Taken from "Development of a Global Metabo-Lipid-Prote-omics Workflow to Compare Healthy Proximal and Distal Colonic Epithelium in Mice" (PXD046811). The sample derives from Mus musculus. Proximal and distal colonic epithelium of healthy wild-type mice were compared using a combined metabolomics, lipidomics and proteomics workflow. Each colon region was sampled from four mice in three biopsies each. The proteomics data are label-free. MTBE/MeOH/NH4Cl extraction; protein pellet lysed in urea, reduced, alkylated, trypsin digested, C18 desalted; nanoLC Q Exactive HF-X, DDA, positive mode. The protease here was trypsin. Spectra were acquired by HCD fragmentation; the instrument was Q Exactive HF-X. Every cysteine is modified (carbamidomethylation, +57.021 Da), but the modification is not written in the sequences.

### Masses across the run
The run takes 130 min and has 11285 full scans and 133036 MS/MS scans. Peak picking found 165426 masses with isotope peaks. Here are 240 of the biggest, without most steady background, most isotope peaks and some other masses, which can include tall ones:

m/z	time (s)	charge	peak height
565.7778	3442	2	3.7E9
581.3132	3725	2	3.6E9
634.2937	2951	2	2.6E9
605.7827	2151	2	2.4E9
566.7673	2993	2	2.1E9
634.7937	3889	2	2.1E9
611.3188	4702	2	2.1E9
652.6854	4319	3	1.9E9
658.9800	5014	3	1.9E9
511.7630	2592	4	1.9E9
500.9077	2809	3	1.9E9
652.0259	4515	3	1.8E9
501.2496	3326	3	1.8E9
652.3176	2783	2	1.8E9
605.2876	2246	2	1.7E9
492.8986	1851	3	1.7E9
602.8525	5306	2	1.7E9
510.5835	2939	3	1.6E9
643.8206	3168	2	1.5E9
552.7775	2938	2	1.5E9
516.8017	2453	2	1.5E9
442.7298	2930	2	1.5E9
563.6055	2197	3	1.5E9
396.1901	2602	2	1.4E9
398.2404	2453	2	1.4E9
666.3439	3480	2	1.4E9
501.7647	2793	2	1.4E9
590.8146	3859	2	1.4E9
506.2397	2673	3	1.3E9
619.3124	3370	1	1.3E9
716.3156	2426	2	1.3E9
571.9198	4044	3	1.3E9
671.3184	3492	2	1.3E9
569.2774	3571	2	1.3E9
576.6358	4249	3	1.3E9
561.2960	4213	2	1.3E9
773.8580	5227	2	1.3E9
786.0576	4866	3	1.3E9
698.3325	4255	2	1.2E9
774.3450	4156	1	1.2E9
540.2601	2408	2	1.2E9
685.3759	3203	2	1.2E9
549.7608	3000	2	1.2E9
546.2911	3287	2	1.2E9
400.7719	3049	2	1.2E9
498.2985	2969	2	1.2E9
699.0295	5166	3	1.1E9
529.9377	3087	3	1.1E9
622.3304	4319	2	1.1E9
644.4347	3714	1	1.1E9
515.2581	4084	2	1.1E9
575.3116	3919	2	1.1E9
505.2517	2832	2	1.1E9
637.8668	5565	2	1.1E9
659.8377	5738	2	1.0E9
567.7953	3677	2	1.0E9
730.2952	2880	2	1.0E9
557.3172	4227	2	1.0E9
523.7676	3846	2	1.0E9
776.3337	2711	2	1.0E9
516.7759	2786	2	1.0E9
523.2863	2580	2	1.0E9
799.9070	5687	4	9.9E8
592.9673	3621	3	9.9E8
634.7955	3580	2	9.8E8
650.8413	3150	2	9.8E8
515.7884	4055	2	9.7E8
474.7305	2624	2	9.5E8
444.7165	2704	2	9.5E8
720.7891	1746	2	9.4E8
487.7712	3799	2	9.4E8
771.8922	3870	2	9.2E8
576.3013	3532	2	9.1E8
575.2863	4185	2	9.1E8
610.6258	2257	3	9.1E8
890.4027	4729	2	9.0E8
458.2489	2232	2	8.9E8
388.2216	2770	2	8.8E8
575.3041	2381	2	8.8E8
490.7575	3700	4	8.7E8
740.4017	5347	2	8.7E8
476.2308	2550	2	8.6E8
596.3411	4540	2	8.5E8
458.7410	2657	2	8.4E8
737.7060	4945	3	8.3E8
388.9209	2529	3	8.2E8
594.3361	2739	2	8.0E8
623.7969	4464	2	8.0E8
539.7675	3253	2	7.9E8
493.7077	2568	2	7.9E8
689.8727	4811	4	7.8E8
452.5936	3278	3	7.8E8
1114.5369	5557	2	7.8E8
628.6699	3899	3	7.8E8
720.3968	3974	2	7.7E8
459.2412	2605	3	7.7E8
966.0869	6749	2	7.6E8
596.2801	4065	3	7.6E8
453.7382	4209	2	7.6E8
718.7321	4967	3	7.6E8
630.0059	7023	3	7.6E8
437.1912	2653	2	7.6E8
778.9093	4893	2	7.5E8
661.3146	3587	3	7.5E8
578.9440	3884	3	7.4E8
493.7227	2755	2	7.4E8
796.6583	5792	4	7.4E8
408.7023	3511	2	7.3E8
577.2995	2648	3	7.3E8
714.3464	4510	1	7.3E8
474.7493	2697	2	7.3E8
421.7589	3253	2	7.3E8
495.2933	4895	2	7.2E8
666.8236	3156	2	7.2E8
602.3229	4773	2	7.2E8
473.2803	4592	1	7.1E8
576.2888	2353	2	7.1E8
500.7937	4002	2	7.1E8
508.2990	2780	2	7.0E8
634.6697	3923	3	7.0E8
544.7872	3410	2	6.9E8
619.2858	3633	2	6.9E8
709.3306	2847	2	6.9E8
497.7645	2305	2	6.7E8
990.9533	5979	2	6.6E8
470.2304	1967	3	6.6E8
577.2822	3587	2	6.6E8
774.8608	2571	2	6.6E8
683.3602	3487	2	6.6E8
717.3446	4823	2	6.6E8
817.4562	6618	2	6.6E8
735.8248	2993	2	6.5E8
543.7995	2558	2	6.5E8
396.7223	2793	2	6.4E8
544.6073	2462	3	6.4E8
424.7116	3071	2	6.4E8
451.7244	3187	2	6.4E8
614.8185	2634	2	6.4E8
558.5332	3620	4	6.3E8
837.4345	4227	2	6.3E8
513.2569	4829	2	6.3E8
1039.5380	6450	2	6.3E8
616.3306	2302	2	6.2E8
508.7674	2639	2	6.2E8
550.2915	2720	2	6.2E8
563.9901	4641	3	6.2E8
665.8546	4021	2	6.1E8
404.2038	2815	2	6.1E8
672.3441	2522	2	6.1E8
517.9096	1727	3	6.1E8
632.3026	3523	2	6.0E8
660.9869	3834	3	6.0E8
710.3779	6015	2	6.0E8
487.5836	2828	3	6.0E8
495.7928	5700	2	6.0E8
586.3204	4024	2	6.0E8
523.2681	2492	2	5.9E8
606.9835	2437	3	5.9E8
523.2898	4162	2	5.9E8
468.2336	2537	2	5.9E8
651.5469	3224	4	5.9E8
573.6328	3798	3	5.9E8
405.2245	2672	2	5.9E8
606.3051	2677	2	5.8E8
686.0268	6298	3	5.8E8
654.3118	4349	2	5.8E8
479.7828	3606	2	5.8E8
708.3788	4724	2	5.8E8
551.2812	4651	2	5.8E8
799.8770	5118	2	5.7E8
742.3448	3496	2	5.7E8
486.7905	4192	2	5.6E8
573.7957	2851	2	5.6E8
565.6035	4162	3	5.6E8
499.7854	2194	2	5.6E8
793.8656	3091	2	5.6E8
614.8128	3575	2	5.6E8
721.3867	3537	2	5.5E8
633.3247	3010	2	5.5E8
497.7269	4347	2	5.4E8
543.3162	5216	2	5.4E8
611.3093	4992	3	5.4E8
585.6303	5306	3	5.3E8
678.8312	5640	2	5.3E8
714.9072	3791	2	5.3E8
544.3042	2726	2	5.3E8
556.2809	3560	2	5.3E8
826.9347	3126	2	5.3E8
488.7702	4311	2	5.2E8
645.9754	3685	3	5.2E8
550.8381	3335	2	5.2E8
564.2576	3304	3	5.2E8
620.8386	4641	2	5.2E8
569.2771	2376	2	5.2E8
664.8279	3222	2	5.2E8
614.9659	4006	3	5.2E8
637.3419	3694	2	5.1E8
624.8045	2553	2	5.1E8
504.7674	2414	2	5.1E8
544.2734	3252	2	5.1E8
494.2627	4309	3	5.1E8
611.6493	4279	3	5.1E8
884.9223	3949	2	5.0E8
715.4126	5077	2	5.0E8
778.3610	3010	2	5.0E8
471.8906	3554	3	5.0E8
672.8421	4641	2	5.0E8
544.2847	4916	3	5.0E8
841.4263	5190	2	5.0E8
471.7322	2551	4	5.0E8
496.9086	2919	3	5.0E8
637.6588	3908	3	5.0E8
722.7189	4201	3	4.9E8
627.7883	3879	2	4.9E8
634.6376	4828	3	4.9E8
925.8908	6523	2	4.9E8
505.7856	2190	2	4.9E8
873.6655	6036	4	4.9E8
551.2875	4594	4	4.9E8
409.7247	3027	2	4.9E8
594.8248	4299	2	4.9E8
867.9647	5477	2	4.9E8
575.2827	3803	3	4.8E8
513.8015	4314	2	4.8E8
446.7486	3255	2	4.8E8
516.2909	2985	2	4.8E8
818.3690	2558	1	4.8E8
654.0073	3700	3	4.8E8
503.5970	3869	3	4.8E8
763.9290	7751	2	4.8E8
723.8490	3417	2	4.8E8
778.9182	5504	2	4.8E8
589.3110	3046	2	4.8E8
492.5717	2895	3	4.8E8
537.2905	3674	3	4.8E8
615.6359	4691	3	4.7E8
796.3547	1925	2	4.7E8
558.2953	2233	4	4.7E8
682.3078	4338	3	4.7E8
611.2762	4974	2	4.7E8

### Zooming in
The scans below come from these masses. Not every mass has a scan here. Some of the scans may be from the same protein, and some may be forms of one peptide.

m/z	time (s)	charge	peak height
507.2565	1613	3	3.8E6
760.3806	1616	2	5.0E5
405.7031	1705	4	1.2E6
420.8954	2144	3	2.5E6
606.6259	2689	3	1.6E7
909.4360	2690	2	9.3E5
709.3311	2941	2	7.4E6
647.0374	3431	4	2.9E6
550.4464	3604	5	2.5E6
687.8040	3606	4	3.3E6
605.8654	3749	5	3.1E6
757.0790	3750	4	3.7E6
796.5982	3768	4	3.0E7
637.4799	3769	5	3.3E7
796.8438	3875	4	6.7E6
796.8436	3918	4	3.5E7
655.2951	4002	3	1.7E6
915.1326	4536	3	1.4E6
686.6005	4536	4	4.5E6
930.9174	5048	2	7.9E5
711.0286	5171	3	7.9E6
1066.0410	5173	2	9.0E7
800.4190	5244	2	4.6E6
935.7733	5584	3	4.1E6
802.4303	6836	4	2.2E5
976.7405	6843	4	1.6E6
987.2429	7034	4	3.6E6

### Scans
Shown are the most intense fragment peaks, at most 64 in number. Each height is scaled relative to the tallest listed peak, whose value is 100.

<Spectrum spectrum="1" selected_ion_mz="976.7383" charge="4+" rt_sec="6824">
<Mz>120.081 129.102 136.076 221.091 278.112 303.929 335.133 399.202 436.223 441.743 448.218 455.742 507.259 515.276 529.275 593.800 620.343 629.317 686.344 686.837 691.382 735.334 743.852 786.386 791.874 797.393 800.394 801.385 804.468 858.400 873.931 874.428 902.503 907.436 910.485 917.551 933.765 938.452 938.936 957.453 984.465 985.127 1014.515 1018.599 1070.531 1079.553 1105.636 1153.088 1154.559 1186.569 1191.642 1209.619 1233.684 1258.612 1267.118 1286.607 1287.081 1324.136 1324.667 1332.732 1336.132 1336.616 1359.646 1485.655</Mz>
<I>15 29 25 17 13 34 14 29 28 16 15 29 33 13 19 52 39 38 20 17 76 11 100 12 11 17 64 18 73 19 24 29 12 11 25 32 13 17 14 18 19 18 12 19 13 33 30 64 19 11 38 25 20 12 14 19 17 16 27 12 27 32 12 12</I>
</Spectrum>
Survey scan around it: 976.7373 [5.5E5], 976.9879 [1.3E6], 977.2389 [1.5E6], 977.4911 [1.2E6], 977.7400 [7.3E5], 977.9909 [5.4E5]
Peptide matches:
1. YGVKPHDIFEANDLFENTN[Deamidated]HTQVQSTLLALASMAK (prob. 0.55)
2. YGVKPHDIFEANDLFEN[Deamidated]TNHTQVQSTLLALASMAK (prob. 0.30)
3. YGVKPHDIFEANDLFENTNHTQ[Deamidated]VQSTLLALASMAK (prob. 0.05)
Same sequence; the site is what is uncertain.
From: Calponin-1 (Cnn1, Q08091)
Interpreted peaks for the first candidate: 120.081 imm F, 129.102 y1-H2O, 136.076 imm Y, 221.091 b2, 399.202 b7(2+), 436.223 y4, 455.742 b8(2+), 507.259 y5, 529.275 b9(2+), 593.800 b10(2+), 620.343 y6, 629.317 b11(2+), 686.344 b12(2+), 691.382 y7, 735.334 b13-NH3(2+), 743.852 b13(2+), 791.874 b14-NH3(2+), 797.393 b7, 800.394 b14(2+), 804.468 y8, 873.931 b15(2+), 874.428 b15(2+) iso1, 910.485 b8, 917.551 y9, 933.765 b24(3+), 938.452 b16(2+), 1018.599 y10, 1070.531 y20-H2O(2+), 1079.553 y20(2+), 1105.636 y11, 1153.088 y21(2+), 1186.569 b10, 1209.619 y22(2+), 1233.684 y12, 1258.612 y23-NH3(2+), 1267.118 y23(2+), 1286.607 b22(2+), 1324.136 y24(2+), 1332.732 y13, 1336.132 b23(2+), 1485.655 b26-NH3(2+)

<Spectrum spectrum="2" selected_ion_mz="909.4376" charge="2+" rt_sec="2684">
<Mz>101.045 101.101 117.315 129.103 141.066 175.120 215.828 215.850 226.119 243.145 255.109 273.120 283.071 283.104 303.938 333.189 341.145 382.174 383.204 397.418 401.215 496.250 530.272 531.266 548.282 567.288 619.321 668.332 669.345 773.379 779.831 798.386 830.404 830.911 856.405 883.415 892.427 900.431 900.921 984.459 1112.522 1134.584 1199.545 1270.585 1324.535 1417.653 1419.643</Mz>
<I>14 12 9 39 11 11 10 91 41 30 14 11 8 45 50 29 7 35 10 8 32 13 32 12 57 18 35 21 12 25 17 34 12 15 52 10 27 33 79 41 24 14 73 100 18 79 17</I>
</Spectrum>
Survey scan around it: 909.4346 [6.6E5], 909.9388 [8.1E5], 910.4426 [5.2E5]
Peptide matches:
1. GTNKFASQQGMTAYGTR (prob. 0.99)
From: Calponin-1 (Cnn1, Q08091)
Interpreted peaks: 141.066 b2-H2O, 175.120 y1, 243.145 int. NK, 255.109 b3-H2O, 273.120 b3, 333.189 y3, 383.204 b4-H2O, 401.215 b4, 496.250 y4, 530.272 b5-H2O, 548.282 b5, 567.288 y5, 619.321 b6, 668.332 y6, 773.379 y14(2+), 830.404 y15(2+), 830.911 y15(2+) iso1, 856.405 y8, 900.431 prec-H2O(2+), 900.921 prec-NH3(2+), 984.459 y9, 1112.522 y10, 1199.545 y11, 1270.585 y12, 1417.653 y13

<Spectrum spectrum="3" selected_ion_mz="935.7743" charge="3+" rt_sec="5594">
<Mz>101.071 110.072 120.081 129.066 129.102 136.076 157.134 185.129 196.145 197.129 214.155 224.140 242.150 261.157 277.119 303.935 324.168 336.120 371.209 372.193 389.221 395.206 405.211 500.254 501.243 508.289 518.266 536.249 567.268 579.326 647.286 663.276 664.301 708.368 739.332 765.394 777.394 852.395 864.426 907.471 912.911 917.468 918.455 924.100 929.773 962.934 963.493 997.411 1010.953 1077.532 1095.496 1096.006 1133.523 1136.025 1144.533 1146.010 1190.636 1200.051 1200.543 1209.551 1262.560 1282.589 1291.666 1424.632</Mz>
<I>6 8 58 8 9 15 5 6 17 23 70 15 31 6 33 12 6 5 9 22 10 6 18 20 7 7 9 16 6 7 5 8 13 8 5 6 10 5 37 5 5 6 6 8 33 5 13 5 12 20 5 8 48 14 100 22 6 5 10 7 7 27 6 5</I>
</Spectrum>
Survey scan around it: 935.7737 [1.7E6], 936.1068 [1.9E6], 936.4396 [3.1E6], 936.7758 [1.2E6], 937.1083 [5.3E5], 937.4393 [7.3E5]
Peptide matches:
1. QIFEPGLGMEHCDTLNVSLQMGSNK (prob. 0.99)
From: Calponin-1 (Cnn1, Q08091)
Interpreted peaks: 101.071 a1, 110.072 imm H, 120.081 imm F, 129.102 y1-H2O, 214.155 a2, 224.140 b2-H2O, 242.150 b2, 261.157 y2, 277.119 int. FE, 371.209 b3-H2O, 372.193 b3-NH3, 389.221 b3, 405.211 y4, 500.254 b4-H2O, 501.243 b4-NH3, 518.266 b4, 536.249 y5, 647.286 y6-NH3, 664.301 y6, 777.394 y7, 852.395 y15(2+), 864.426 y8, 912.911 b16-H2O(2+), 929.773 prec-H2O(3+), 962.934 b17-NH3(2+), 963.493 y9, 1010.953 y18(2+), 1077.532 y10, 1096.006 y20(2+), 1136.025 y21-NH3(2+), 1144.533 y21(2+), 1190.636 y11, 1200.051 y22-H2O(2+), 1200.543 y22-NH3(2+), 1282.589 y23(2+), 1291.666 y12

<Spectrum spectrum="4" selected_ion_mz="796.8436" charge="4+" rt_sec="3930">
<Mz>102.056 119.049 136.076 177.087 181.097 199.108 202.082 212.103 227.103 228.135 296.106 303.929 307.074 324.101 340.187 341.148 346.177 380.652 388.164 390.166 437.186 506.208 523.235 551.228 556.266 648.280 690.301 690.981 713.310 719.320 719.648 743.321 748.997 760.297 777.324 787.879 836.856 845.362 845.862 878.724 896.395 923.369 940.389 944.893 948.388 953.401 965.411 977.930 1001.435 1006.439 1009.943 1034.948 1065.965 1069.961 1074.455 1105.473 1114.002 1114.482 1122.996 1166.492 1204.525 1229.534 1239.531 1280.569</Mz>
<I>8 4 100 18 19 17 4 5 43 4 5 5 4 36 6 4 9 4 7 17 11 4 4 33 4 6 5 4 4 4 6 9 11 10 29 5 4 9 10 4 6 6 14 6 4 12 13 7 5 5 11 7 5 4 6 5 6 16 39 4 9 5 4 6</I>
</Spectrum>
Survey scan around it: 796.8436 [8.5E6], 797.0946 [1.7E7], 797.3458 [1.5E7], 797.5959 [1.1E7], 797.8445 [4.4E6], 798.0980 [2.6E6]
Peptide matches:
1. YCLNPEYPELSEPTHN[Deamidated]HHPHNYYNSA (prob. 0.90)
From: Calponin-1 (Cnn1, Q08091)
Interpreted peaks: 102.056 imm E, 136.076 imm Y, 177.087 y2, 181.097 int. PT-H2O, 199.108 int. PT, 202.082 int. NS, 212.103 int. NP, 227.103 int. PE, 228.135 int. LN, 296.106 a2, 324.101 b2, 340.187 int. PEL, 341.148 int. NPE, 388.164 int. CLN, 390.166 int. PEY, 437.186 b3, 523.235 a4, 551.228 b4, 648.280 b5, 748.997 y19(3+), 760.297 b6-NH3, 777.324 b6, 836.856 y14-NH3(2+), 845.362 y14(2+), 845.862 y14(2+) iso1, 923.369 b7-NH3, 940.389 b7, 944.893 y16-NH3(2+), 948.388 y8-NH3, 953.401 y16(2+), 965.411 y8, 1001.435 y17-NH3(2+), 1009.943 y17(2+), 1074.455 y18(2+), 1114.482 y19-NH3(2+), 1122.996 y19(2+), 1166.492 b9, 1204.525 y20(2+), 1239.531 y10

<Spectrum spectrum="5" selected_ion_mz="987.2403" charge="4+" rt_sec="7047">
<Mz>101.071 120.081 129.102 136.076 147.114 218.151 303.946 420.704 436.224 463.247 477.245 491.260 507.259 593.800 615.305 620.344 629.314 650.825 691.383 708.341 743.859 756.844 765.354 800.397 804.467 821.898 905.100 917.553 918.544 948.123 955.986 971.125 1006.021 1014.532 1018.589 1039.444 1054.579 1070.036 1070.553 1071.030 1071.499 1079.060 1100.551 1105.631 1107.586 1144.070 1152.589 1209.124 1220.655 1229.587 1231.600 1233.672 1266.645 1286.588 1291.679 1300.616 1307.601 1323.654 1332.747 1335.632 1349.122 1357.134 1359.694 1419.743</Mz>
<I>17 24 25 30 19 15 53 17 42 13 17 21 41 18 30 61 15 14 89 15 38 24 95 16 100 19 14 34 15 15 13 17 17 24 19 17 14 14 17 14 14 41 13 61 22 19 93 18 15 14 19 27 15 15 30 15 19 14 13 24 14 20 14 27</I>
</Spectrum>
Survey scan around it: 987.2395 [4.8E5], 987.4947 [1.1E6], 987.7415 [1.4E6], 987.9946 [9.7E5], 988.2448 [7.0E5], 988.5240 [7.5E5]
Peptide matches:
1. YGVK[Carbamyl]PHDIFEANDLFENTNHTQVQSTLLALASMAK (prob. 0.35)
2. [Carbamyl]-YGVKPHDIFEANDLFENTNHTQVQSTLLALASMAK (prob. 0.20)
3. something unlisted (prob. 0.45)
Same sequence; the site is what is uncertain.
From: Calponin-1 (Cnn1, Q08091), if the peptide is right
Interpreted peaks for the first candidate: 101.071 imm Q, 120.081 imm F, 129.102 y1-H2O, 136.076 imm Y, 147.114 y1, 218.151 y2, 420.704 b7(2+), 436.224 y4, 477.245 b8(2+), 491.260 b4, 507.259 y5, 615.305 b10(2+), 620.344 y6, 650.825 b11(2+), 691.383 y7, 708.341 b6-NH3, 756.844 b13-NH3(2+), 765.354 b13(2+), 804.467 y8, 821.898 b14(2+), 905.100 b23(3+), 917.553 y9, 1006.021 y19-NH3(2+), 1014.532 y19(2+), 1018.589 y10, 1070.036 y20-H2O(2+), 1070.553 y20-NH3(2+), 1079.060 y20(2+), 1100.551 b9, 1105.631 y11, 1144.070 y21-NH3(2+), 1152.589 y21(2+), 1209.124 y22(2+), 1229.587 b10, 1233.672 y12, 1266.645 y23(2+), 1300.616 b11, 1307.601 b22(2+), 1323.654 y24(2+), 1332.747 y13, 1357.134 b23(2+)

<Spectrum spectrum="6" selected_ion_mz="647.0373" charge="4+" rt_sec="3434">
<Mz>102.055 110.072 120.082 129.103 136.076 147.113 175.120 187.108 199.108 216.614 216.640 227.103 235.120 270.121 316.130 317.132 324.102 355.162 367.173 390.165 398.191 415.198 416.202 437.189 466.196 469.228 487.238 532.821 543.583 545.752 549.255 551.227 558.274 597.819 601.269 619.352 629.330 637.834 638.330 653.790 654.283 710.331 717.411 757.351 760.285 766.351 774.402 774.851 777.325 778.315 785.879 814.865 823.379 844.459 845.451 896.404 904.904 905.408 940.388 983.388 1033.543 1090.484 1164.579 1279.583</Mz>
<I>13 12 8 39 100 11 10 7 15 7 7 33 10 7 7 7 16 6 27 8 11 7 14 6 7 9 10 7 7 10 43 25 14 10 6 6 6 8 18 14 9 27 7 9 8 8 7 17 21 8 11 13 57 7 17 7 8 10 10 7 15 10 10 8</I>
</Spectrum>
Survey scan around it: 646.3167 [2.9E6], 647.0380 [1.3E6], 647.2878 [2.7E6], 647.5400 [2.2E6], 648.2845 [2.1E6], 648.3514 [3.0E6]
Against scan 4, this peptide measures about 599.23 Da lighter. The peaks in common include scan 4's b2, b3, b4, b6 and b7. Moved by the same mass, divided by the ion's charge: scan 4's y14(2+) to 545.752 (y9(2+) here), y16(2+) to 653.790 (y11(2+) here), y17(2+) to 710.331 (y12(2+) here), y18(2+) to 774.851 (y13(2+) here), y19(2+) to 823.379 (y14(2+) here).
Peptide matches:
1. YCLNPEYPELSEPTHNHHPHN (prob. 0.99)
From: Calponin-1 (Cnn1, Q08091)
Interpreted peaks: 102.055 imm E, 110.072 imm H, 136.076 imm Y, 199.108 int. PT, 227.103 int. PE, 235.120 int. HP, 270.121 y2, 324.102 b2, 367.173 y3, 390.165 int. PEY, 437.189 b3, 545.752 y9(2+), 549.255 y14(3+), 551.227 b4, 601.269 y10-H2O(2+), 653.790 y11(2+), 710.331 y12(2+), 774.851 y13(2+), 777.325 b6, 814.865 y14-NH3(2+), 823.379 y14(2+), 896.404 y15-NH3(2+), 904.904 y15(2+), 905.408 y15(2+) iso1, 940.388 b7

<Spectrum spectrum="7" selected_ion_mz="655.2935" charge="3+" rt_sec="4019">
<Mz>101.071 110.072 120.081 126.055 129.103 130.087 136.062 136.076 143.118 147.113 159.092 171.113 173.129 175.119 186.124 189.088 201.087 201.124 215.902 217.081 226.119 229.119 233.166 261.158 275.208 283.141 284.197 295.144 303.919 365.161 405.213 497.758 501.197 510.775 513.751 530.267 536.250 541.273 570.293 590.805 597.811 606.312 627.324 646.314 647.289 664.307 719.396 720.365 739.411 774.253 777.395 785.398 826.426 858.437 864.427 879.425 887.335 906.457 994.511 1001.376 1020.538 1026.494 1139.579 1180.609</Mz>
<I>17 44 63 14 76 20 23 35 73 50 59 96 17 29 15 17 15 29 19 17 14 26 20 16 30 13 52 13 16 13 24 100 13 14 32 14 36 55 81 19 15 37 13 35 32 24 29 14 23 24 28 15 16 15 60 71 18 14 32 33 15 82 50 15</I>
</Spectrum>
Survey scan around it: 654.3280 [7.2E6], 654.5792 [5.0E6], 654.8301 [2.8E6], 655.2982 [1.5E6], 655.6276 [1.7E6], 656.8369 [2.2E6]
Against scan 3, this peptide measures about 841.44 Da lighter. The peaks in common include that scan's y2, y4, y5, y6, y7 and y8.
Peptide matches:
1. MEHCDTLNVSLQMGSNK (prob. 0.99)
From: Calponin-1 (Cnn1, Q08091)
Interpreted peaks: 101.071 imm Q, 110.072 imm H, 129.103 y1-H2O, 130.087 y1-NH3, 147.113 y1, 261.158 y2, 405.213 y4, 501.197 b8(2+), 530.267 y10-H2O(2+), 536.250 y5, 647.289 y6-NH3, 664.307 y6, 774.253 b6, 777.395 y7, 864.427 y8, 887.335 b7, 1001.376 b8

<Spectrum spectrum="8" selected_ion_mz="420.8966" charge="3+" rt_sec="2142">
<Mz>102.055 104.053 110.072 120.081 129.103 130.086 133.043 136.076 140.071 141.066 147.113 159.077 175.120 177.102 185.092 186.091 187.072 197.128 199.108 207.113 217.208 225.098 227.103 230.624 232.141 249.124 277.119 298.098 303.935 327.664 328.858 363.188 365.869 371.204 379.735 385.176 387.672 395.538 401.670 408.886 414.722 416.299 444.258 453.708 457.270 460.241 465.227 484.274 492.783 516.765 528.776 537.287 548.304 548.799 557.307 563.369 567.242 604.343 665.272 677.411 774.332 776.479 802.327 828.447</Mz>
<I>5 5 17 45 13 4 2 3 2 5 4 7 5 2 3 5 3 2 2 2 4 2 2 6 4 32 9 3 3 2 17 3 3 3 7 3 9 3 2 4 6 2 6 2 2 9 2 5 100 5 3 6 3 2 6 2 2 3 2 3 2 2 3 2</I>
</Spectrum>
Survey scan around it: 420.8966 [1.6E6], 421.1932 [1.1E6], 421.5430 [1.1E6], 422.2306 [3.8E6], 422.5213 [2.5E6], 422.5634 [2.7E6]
Peptide matches:
1. FEPEKLREGR (prob. 0.99)
From: Calponin-1 (Cnn1, Q08091)
Interpreted peaks: 102.055 imm E, 120.081 imm F, 159.077 int. EG-CO, 175.120 y1, 187.072 int. EG, 199.108 int. EP-CO, 227.103 int. EP, 232.141 y2, 249.124 a2, 277.119 b2, 328.858 y8(3+), 379.735 y6(2+), 444.258 y7(2+), 484.274 y8-NH3(2+), 492.783 y8(2+), 548.304 y9-H2O(2+), 557.307 y9(2+)

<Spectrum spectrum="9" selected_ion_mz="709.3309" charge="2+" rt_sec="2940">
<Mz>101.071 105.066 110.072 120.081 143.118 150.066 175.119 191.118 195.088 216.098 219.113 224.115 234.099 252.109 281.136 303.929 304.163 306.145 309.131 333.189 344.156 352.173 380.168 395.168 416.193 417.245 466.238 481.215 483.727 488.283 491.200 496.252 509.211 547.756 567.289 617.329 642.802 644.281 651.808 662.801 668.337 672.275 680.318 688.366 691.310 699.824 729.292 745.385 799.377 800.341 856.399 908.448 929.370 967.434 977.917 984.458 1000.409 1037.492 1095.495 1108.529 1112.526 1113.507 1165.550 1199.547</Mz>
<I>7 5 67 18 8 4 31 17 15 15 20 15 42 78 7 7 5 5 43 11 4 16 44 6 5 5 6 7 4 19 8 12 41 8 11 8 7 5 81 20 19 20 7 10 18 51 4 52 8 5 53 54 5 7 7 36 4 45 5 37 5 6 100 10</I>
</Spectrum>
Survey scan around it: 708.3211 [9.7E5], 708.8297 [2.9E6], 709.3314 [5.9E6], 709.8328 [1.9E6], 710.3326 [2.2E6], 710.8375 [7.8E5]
Relative to scan 2, the neutral mass is about 400.21 Da lighter. Recurring here: scan 2's y3, y4, y5, y6, y8, y9, y10 and y11. Shifted by that mass: scan 2's b6 to 219.113 (b2 here).
Peptide matches:
1. FASQQGMTAYGTR (prob. 0.99)
From: Calponin-1 (Cnn1, Q08091)
Interpreted peaks: 101.071 imm Q, 120.081 imm F, 175.119 y1, 191.118 a2, 219.113 b2, 306.145 b3, 333.189 y3, 344.156 int. SQQ, 416.193 b4-H2O, 483.727 y9-H2O(2+), 496.252 y4, 547.756 y10-H2O(2+), 567.289 y5, 668.337 y6, 799.377 y7, 856.399 y8, 967.434 y9-NH3, 984.458 y9, 1095.495 y10-NH3, 1112.526 y10, 1199.547 y11

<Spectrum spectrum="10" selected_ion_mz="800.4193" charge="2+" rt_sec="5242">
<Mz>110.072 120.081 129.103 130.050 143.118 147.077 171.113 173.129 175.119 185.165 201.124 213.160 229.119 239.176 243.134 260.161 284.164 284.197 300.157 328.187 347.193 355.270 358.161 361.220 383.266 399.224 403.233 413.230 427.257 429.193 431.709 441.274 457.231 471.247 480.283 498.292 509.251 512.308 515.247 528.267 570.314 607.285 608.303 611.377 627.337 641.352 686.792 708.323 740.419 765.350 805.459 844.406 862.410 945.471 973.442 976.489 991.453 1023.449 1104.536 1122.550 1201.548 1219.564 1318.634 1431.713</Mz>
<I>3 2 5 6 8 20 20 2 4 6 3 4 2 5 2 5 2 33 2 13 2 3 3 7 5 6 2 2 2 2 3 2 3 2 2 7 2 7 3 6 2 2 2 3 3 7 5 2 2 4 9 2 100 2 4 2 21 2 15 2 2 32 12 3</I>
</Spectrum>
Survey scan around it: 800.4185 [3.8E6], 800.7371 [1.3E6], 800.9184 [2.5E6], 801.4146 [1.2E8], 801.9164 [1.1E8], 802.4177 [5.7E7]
Peptide matches:
1. LGTDQPLDQATISLQ (prob. 0.75)
2. something unlisted (prob. 0.25)
From: Calponin-1 (Cnn1, Q08091), if the peptide is right
Interpreted peaks: 130.050 y1-NH3, 143.118 a2, 147.077 y1, 171.113 b2, 243.134 y2-NH3, 260.161 y2, 347.193 y3, 515.247 b5, 1122.550 b11-H2O

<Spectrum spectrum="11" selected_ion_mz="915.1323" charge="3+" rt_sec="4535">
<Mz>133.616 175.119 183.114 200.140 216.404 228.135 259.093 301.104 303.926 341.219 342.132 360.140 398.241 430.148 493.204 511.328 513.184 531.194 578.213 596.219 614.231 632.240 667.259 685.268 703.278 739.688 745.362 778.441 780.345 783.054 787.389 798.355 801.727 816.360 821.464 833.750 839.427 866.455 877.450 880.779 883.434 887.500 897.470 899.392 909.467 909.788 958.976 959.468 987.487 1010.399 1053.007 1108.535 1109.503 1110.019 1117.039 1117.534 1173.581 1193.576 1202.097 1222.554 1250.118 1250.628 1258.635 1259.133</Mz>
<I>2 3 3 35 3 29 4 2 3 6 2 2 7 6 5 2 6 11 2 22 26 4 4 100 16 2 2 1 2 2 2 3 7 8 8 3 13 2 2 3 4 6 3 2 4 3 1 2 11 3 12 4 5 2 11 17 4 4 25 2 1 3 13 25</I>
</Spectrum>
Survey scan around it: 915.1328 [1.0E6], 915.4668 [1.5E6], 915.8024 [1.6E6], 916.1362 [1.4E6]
Peptide matches:
1. NIIGLQMGTNKFASQQGMTAYGTRR (prob. 0.90)
From: Calponin-1 (Cnn1, Q08091)
Interpreted peaks: 175.119 y1, 200.140 a2, 228.135 b2, 341.219 b3, 398.241 b4, 511.328 b5, 787.389 y14(2+), 801.727 y22(3+), 839.427 y23(3+), 866.455 b16(2+), 909.467 prec-NH3(3+), 958.976 y17(2+), 987.487 y18(2+), 1053.007 y19(2+), 1108.535 y20-NH3(2+), 1117.039 y20(2+), 1117.534 y20(2+) iso1, 1173.581 y21(2+), 1193.576 y22-NH3(2+), 1202.097 y22(2+), 1250.118 y23-NH3(2+), 1250.628 y23-NH3(2+) iso1, 1258.635 y23(2+), 1259.133 y23(2+) iso1

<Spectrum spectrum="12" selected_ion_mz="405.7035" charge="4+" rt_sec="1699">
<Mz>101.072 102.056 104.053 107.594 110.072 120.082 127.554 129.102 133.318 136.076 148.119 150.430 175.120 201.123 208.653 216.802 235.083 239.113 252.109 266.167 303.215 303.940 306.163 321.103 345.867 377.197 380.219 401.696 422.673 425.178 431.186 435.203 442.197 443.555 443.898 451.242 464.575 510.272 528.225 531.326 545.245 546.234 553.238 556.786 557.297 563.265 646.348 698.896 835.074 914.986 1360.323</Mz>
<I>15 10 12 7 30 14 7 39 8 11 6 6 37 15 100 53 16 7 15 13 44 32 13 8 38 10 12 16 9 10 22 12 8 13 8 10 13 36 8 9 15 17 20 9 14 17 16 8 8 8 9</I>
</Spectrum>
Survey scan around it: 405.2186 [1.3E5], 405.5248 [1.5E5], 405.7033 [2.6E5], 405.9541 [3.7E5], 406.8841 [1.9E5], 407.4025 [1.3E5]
Peptide matches:
1. NHTHQQDIDDLKR (prob. 0.99)
From: Protein max (Max, P28574)
Interpreted peaks: 101.072 imm Q, 110.072 imm H, 175.120 y1, 208.653 y3(2+), 235.083 b2-NH3, 252.109 b2, 266.167 y4(2+), 303.215 y2, 380.219 y6(2+), 422.673 b7-NH3(2+), 431.186 b7(2+), 531.326 y4, 545.245 b9(2+), 556.786 y9-H2O(2+), 646.348 y5
Probably co-isolated: SHEAQVQEMR (3+, m/z 405.52): 425.178 b4, 435.203 y3, 553.238 b5, 563.265 y4

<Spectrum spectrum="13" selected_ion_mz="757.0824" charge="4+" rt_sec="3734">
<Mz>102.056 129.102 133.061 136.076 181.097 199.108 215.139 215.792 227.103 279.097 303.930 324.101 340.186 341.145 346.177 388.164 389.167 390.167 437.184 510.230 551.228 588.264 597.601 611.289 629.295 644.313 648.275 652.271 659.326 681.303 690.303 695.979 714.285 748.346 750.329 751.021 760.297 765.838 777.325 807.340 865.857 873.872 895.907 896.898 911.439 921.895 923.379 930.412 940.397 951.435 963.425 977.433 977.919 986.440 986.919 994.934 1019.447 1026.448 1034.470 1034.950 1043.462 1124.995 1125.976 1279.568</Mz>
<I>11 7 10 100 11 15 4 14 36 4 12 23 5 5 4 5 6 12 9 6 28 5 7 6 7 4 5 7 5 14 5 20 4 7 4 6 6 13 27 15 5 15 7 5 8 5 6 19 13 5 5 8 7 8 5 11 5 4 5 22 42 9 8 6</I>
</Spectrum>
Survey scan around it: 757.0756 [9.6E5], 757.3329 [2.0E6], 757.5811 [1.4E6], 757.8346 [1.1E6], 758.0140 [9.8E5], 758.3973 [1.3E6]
Relative to scan 6, the neutral mass is about 440.18 Da heavier. Recurring here: scan 6's b2, b3, b4, b6 and b7. Moved by the same mass, divided by the ion's charge: scan 6's y3 to 807.340 (y6 here), y9(2+) to 765.838 (y12(2+) here), y11(2+) to 873.872 (y14(2+) here), y12(2+) to 930.412 (y15(2+) here), y13(2+) to 994.934 (y16(2+) here).
Peptide matches:
1. YCLNPEYPELSEPTHNHHPHNYYN (prob. 0.99)
From: Calponin-1 (Cnn1, Q08091)
Interpreted peaks: 102.056 imm E, 133.061 y1, 136.076 imm Y, 181.097 int. PT-H2O, 199.108 int. PT, 227.103 int. PE, 279.097 y2-NH3, 324.101 b2, 340.186 int. PEL, 341.145 int. NPE, 388.164 int. CLN, 389.167 int. HNH, 390.167 int. PEY, 437.184 b3, 551.228 b4, 648.275 b5, 695.979 y17(3+), 750.329 y18(3+), 760.297 b6-NH3, 765.838 y12(2+), 777.325 b6, 807.340 y6, 873.872 y14(2+), 921.895 y15-NH3(2+), 930.412 y15(2+), 940.397 b7, 994.934 y16(2+), 1034.470 y17-H2O(2+), 1034.950 y17-NH3(2+), 1043.462 y17(2+), 1124.995 y18(2+), 1279.568 b10

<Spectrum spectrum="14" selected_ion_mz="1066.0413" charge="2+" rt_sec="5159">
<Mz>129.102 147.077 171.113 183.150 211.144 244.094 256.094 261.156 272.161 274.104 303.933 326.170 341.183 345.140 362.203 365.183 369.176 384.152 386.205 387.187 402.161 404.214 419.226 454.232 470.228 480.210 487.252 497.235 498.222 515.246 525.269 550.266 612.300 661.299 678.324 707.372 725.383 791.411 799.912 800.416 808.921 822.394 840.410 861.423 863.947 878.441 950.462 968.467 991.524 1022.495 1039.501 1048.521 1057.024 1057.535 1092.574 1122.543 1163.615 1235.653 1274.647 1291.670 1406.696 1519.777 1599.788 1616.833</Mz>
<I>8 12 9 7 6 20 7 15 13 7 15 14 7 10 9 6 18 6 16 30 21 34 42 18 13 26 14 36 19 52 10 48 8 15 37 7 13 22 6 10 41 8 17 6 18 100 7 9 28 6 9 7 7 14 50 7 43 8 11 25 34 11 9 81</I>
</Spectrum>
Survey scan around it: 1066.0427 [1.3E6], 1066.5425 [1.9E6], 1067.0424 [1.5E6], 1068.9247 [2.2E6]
Peptide matches:
1. LGTDQPLDQATISLQMGTNK (prob. 0.99)
From: Calponin-1 (Cnn1, Q08091)
Interpreted peaks: 129.102 y1-H2O, 171.113 b2, 183.150 int. PL-CO, 211.144 int. PL, 244.094 int. DQ, 256.094 int. GTD-H2O, 261.156 y2, 272.161 b3, 274.104 int. GTD, 326.170 int. PLD, 345.140 int. TDQ, 362.203 y3, 369.176 b4-H2O, 387.187 b4, 402.161 int. GTDQ, 419.226 y4, 454.232 int. DQPL, 487.252 a5, 497.235 b5-H2O, 498.222 b5-NH3, 515.246 b5, 525.269 int. PLDQA, 550.266 y5, 612.300 b6, 661.299 y6-NH3, 678.324 y6, 707.372 b7-H2O, 725.383 b7, 791.411 y7, 799.912 y15-H2O(2+), 800.416 y15-H2O(2+) iso1, 808.921 y15(2+), 822.394 b8-H2O, 840.410 b8, 863.947 y16-H2O(2+), 878.441 y8, 950.462 b9-H2O, 968.467 b9, 991.524 y9, 1039.501 b10, 1057.535 prec-NH3(2+), 1092.574 y10, 1122.543 b11-H2O, 1163.615 y11, 1274.647 y12-NH3, 1291.670 y12, 1406.696 y13, 1519.777 y14, 1616.833 y15

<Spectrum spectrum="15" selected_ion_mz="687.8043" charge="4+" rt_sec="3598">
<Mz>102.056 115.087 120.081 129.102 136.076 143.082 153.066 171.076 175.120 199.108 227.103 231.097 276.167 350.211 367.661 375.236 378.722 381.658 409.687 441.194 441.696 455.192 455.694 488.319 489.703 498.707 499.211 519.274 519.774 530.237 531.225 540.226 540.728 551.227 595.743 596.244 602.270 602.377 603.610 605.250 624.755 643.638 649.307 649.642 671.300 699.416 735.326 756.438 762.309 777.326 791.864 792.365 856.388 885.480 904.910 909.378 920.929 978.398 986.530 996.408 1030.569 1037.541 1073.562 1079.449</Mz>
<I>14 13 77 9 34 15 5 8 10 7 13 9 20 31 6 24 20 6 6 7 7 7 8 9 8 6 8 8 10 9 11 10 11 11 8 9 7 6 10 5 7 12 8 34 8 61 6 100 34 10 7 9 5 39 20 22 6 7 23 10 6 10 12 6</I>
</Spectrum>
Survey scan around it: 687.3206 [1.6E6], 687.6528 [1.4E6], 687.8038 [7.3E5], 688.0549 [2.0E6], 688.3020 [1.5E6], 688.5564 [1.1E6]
Compared with scan 6, this peptide measures about 163.07 Da heavier. Recurring here: scan 6's b4 and b6. Shifted by that mass, divided by the ion's charge: scan 6's y3 to 530.237 (y4 here), y11(2+) to 735.326 (y12(2+) here), y12(2+) to 791.864 (y13(2+) here), y13(2+) to 856.388 (y14(2+) here), y14(2+) to 904.910 (y15(2+) here).
Peptide matches:
1. YCLNPEYPELSEPTHNHHPHNY (prob. 0.90)
From: Calponin-1 (Cnn1, Q08091)
Interpreted peaks: 102.056 imm E, 136.076 imm Y, 530.237 y4, 551.227 b4, 603.610 y15(3+), 735.326 y12(2+), 777.326 b6, 791.864 y13(2+), 792.365 y13(2+) iso1, 856.388 y14(2+), 904.910 y15(2+)

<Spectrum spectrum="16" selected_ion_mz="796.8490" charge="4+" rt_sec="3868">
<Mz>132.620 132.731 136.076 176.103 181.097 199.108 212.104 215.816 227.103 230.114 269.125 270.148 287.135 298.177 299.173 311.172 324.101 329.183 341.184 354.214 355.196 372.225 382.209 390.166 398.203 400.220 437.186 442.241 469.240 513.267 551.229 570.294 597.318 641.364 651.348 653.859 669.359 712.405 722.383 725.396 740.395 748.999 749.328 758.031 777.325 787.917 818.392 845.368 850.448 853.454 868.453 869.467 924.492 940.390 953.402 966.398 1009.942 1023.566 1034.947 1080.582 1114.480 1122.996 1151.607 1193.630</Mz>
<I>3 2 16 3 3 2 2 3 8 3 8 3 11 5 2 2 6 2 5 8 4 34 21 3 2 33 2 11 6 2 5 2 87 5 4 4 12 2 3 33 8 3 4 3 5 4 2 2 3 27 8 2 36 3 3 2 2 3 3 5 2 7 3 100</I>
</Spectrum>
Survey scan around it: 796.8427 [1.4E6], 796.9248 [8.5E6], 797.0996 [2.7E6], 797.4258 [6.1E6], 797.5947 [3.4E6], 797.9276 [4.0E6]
Peptide matches:
1. YCLNPEYPELSEPTHNHHPHN[Deamidated]YYNSA (prob. 0.45)
2. YCLNPEYPELSEPTHNHHPHNYYN[Deamidated]SA (prob. 0.35)
3. something unlisted (prob. 0.20)
Same sequence; the site is what is uncertain.
From: Calponin-1 (Cnn1, Q08091), if the peptide is right
Interpreted peaks for the first candidate: 136.076 imm Y, 324.101 b2, 437.186 b3, 551.229 b4, 748.999 y19(3+), 749.328 a6, 777.325 b6, 845.368 y14(2+), 940.390 b7, 953.402 y16(2+), 966.398 y8, 1009.942 y17(2+), 1114.480 y19-NH3(2+), 1122.996 y19(2+)

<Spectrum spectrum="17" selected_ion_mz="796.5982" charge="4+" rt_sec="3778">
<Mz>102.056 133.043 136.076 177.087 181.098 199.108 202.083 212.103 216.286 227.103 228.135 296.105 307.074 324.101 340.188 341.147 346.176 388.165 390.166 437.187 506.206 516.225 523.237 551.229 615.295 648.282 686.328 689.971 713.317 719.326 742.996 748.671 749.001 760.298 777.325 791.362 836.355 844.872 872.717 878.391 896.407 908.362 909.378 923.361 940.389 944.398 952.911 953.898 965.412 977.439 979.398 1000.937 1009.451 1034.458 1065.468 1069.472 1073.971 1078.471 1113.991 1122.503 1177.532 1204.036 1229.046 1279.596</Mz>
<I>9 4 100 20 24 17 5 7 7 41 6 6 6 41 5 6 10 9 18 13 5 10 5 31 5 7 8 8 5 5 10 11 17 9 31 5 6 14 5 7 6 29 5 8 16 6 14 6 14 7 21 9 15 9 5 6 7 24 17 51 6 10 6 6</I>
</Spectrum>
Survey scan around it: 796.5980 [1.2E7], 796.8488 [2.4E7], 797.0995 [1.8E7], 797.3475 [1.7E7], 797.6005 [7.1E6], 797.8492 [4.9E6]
Compared with scan 4, this peptide measures about 0.98 Da lighter. Recurring here: scan 4's b2, b3, b4, b5, b6, b7, y2 and y8. Moved by the same mass, divided by the ion's charge: that scan's y14(2+) to 844.872, y16(2+) to 952.911, y17(2+) to 1009.451, y18(2+) to 1073.971, y19(2+) to 1122.503.
Peptide matches:
1. YCLNPEYPELSEPTHNHHPHNYYNSA (prob. 0.99)
From: Calponin-1 (Cnn1, Q08091)
Interpreted peaks: 102.056 imm E, 133.043 imm C(cam), 136.076 imm Y, 177.087 y2, 181.098 int. PT-H2O, 199.108 int. PT, 202.083 int. NS, 212.103 int. NP, 227.103 int. PE, 228.135 int. LN, 296.105 a2, 324.101 b2, 340.188 int. PEL, 341.147 int. NPE, 388.165 int. CLN, 390.166 int. PEY, 437.187 b3, 523.237 a4, 551.229 b4, 648.282 b5, 748.671 y19(3+), 749.001 y19(3+) iso1, 760.298 b6-NH3, 777.325 b6, 836.355 y14-NH3(2+), 844.872 y14(2+), 878.391 y22(3+), 923.361 b7-NH3, 940.389 b7, 944.398 y16-NH3(2+), 952.911 y16(2+), 965.412 y8, 1000.937 y17-NH3(2+), 1009.451 y17(2+), 1065.468 y18-NH3(2+), 1073.971 y18(2+), 1113.991 y19-NH3(2+), 1122.503 y19(2+), 1204.036 y20(2+)

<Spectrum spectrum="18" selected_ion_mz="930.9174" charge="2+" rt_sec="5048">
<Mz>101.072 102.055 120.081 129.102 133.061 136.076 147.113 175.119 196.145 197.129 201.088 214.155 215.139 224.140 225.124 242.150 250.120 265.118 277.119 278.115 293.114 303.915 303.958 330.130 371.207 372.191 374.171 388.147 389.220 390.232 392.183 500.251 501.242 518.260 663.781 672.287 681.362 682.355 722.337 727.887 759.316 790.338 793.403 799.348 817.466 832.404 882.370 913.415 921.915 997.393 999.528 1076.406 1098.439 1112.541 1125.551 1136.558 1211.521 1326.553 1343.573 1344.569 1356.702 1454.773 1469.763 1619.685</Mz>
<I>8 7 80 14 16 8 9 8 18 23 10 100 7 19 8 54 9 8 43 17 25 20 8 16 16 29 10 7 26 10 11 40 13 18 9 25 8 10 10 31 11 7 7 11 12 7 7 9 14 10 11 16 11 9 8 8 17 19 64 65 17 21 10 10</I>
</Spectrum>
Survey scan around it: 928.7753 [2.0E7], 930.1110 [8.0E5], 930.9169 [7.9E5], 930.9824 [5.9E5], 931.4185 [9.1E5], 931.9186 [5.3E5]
Relative to scan 3, this peptide measures about 944.48 Da lighter. Recurring here: scan 3's b2, b3 and b4. Shifted by that mass, divided by the ion's charge: scan 3's y21(2+) to 672.287 (y12(2+) here).
Peptide matches:
1. QIFEPGLGMEHCDTLN (prob. 0.90)
From: Calponin-1 (Cnn1, Q08091)
Interpreted peaks: 101.072 a1, 102.055 imm E, 120.081 imm F, 133.061 y1, 197.129 int. TL-H2O, 214.155 a2, 215.139 int. TL, 224.140 b2-H2O, 225.124 b2-NH3, 242.150 b2, 277.119 int. FE, 371.207 b3-H2O, 372.191 b3-NH3, 374.171 int. FEP, 389.220 b3, 500.251 b4-H2O, 501.242 b4-NH3, 518.260 b4, 663.781 y12-NH3(2+), 672.287 y12(2+), 759.316 y6, 799.348 b14-H2O(2+), 921.915 prec-H2O(2+), 1076.406 y9, 1326.553 y12-NH3, 1343.573 y12, 1344.569 y12 iso1, 1619.685 y14

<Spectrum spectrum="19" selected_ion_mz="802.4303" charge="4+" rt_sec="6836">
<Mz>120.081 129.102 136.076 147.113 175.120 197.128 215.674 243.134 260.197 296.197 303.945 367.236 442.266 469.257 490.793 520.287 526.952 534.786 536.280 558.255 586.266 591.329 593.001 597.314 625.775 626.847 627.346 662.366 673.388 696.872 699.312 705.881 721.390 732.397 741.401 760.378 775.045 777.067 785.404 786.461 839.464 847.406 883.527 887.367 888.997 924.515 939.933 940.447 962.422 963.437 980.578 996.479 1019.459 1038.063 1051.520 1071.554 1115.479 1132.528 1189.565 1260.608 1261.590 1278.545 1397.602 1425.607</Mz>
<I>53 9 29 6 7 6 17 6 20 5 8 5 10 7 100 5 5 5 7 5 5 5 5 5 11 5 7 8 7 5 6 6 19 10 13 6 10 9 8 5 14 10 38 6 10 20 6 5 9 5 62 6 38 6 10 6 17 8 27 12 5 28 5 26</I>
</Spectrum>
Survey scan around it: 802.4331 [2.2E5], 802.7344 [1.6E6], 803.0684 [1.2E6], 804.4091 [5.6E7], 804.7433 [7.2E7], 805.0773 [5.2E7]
Peptide matches:
1. MKYPHLVAGALAASAPVVAVAGLGDSYQFFR (prob. 0.99)
From: Dipeptidyl peptidase 2 (Dpp7, Q9ET22)
Interpreted peaks: 120.081 imm F, 136.076 imm Y, 175.120 y1, 197.128 int. PV, 296.197 int. PVV, 367.236 int. APVV, 469.257 y3, 526.952 b16(3+), 534.786 b10(2+), 558.255 y9-NH3(2+), 586.266 int. YQFF, 591.329 b11(2+), 593.001 b18(3+), 597.314 y4, 626.847 b12(2+), 627.346 b12(2+) iso1, 662.366 b13(2+), 673.388 b21(3+), 696.872 b14-H2O(2+), 705.881 b14(2+), 732.397 b15-H2O(2+), 741.401 b15(2+), 760.378 y5, 839.464 b17(2+), 847.406 y6, 888.997 b18(2+), 924.515 b19(2+), 1019.459 y8, 1189.565 y10, 1260.608 y11
Probably co-isolated: FSEAEHWLDYFPPLAVQDLK (3+, m/z 802.40): 147.113 y1, 260.197 y2, 883.527 y8, 887.367 b7, 980.578 y9, 1115.479 b9, 1278.545 b10, 1425.607 b11

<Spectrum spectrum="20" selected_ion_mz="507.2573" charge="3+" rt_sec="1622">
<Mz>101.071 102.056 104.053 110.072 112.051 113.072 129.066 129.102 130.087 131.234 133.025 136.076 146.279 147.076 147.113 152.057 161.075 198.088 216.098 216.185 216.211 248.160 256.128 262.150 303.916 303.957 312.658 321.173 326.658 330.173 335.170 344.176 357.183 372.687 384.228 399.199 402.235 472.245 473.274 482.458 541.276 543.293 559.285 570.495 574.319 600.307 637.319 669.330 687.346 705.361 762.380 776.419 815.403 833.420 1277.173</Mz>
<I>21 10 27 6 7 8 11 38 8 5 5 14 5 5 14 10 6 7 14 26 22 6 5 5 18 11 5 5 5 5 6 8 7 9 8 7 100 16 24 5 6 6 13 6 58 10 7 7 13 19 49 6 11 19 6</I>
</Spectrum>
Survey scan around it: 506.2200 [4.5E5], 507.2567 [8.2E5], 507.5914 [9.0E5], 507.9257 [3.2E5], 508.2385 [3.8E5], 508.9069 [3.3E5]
Peptide matches:
1. TNKGASQAGMTAPGTK (prob. 0.99)
From: Calponin-1 (Cnn1, Q08091)
Interpreted peaks: 101.071 imm Q, 104.053 imm M, 129.066 int. GA, 129.102 y1-H2O, 130.087 y1-NH3, 147.113 y1, 198.088 b2-H2O, 216.098 b2, 248.160 y2, 256.128 int. PGT, 335.170 b7-H2O(2+), 344.176 b7(2+), 372.687 y8-H2O(2+), 384.228 y4-H2O, 399.199 b9-H2O(2+), 402.235 y4, 473.274 y5, 541.276 b6-H2O, 559.285 b6, 574.319 y6, 669.330 b7-H2O, 687.346 b7, 705.361 y7, 762.380 y8, 815.403 b9, 833.420 y9

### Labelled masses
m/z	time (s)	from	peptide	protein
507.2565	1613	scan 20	TNKGASQAGMTAPGTK	Cnn1
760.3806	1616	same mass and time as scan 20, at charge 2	TNKGASQAGMTAPGTK	Cnn1
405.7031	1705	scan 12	NHTHQQDIDDLKR	Max
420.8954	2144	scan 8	FEPEKLREGR	Cnn1
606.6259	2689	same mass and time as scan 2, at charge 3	GTNKFASQQGMTAYGTR	Cnn1
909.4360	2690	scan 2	GTNKFASQQGMTAYGTR	Cnn1
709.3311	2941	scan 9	FASQQGMTAYGTR	Cnn1
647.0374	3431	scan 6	YCLNPEYPELSEPTHNHHPHN	Cnn1
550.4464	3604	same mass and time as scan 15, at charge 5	YCLNPEYPELSEPTHNHHPHNY	Cnn1
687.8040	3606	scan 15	YCLNPEYPELSEPTHNHHPHNY	Cnn1
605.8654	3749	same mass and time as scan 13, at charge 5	YCLNPEYPELSEPTHNHHPHNYYN	Cnn1
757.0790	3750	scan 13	YCLNPEYPELSEPTHNHHPHNYYN	Cnn1
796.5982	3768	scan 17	YCLNPEYPELSEPTHNHHPHNYYNSA	Cnn1
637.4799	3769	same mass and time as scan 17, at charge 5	YCLNPEYPELSEPTHNHHPHNYYNSA	Cnn1
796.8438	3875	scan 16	YCLNPEYPELSEPTHNHHPHN[Deamidated]YYNSA (only a guess)	Cnn1, if the peptide is right
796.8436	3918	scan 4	YCLNPEYPELSEPTHN[Deamidated]HHPHNYYNSA	Cnn1
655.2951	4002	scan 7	MEHCDTLNVSLQMGSNK	Cnn1
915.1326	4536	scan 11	NIIGLQMGTNKFASQQGMTAYGTRR	Cnn1
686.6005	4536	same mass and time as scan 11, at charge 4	NIIGLQMGTNKFASQQGMTAYGTRR	Cnn1
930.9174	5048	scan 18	QIFEPGLGMEHCDTLN	Cnn1
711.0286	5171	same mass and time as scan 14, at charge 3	LGTDQPLDQATISLQMGTNK	Cnn1
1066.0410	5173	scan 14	LGTDQPLDQATISLQMGTNK	Cnn1
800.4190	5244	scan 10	LGTDQPLDQATISLQ (uncertain)	Cnn1, if the peptide is right
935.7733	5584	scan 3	QIFEPGLGMEHCDTLNVSLQMGSNK	Cnn1
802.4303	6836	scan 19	MKYPHLVAGALAASAPVVAVAGLGDSYQFFR	Dpp7
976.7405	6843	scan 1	YGVKPHDIFEANDLFENTN[Deamidated]HTQVQSTLLALASMAK (site uncertain)	Cnn1
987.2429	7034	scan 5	YGVK[Carbamyl]PHDIFEANDLFENTNHTQVQSTLLALASMAK (only a guess)	Cnn1, if the peptide is right

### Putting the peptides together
- Scans 1, 2, 3, 4, 6, 7, 8, 9, 11, 13, 14, 15, 17, 18 and 20: 14 peptides of Calponin-1 (Cnn1, Q08091). These scans cover residues 98-132, 152-186, 193-225, 227-251 and 272-297 of its 297 residues. Scans 5, 10 and 16 may belong here too.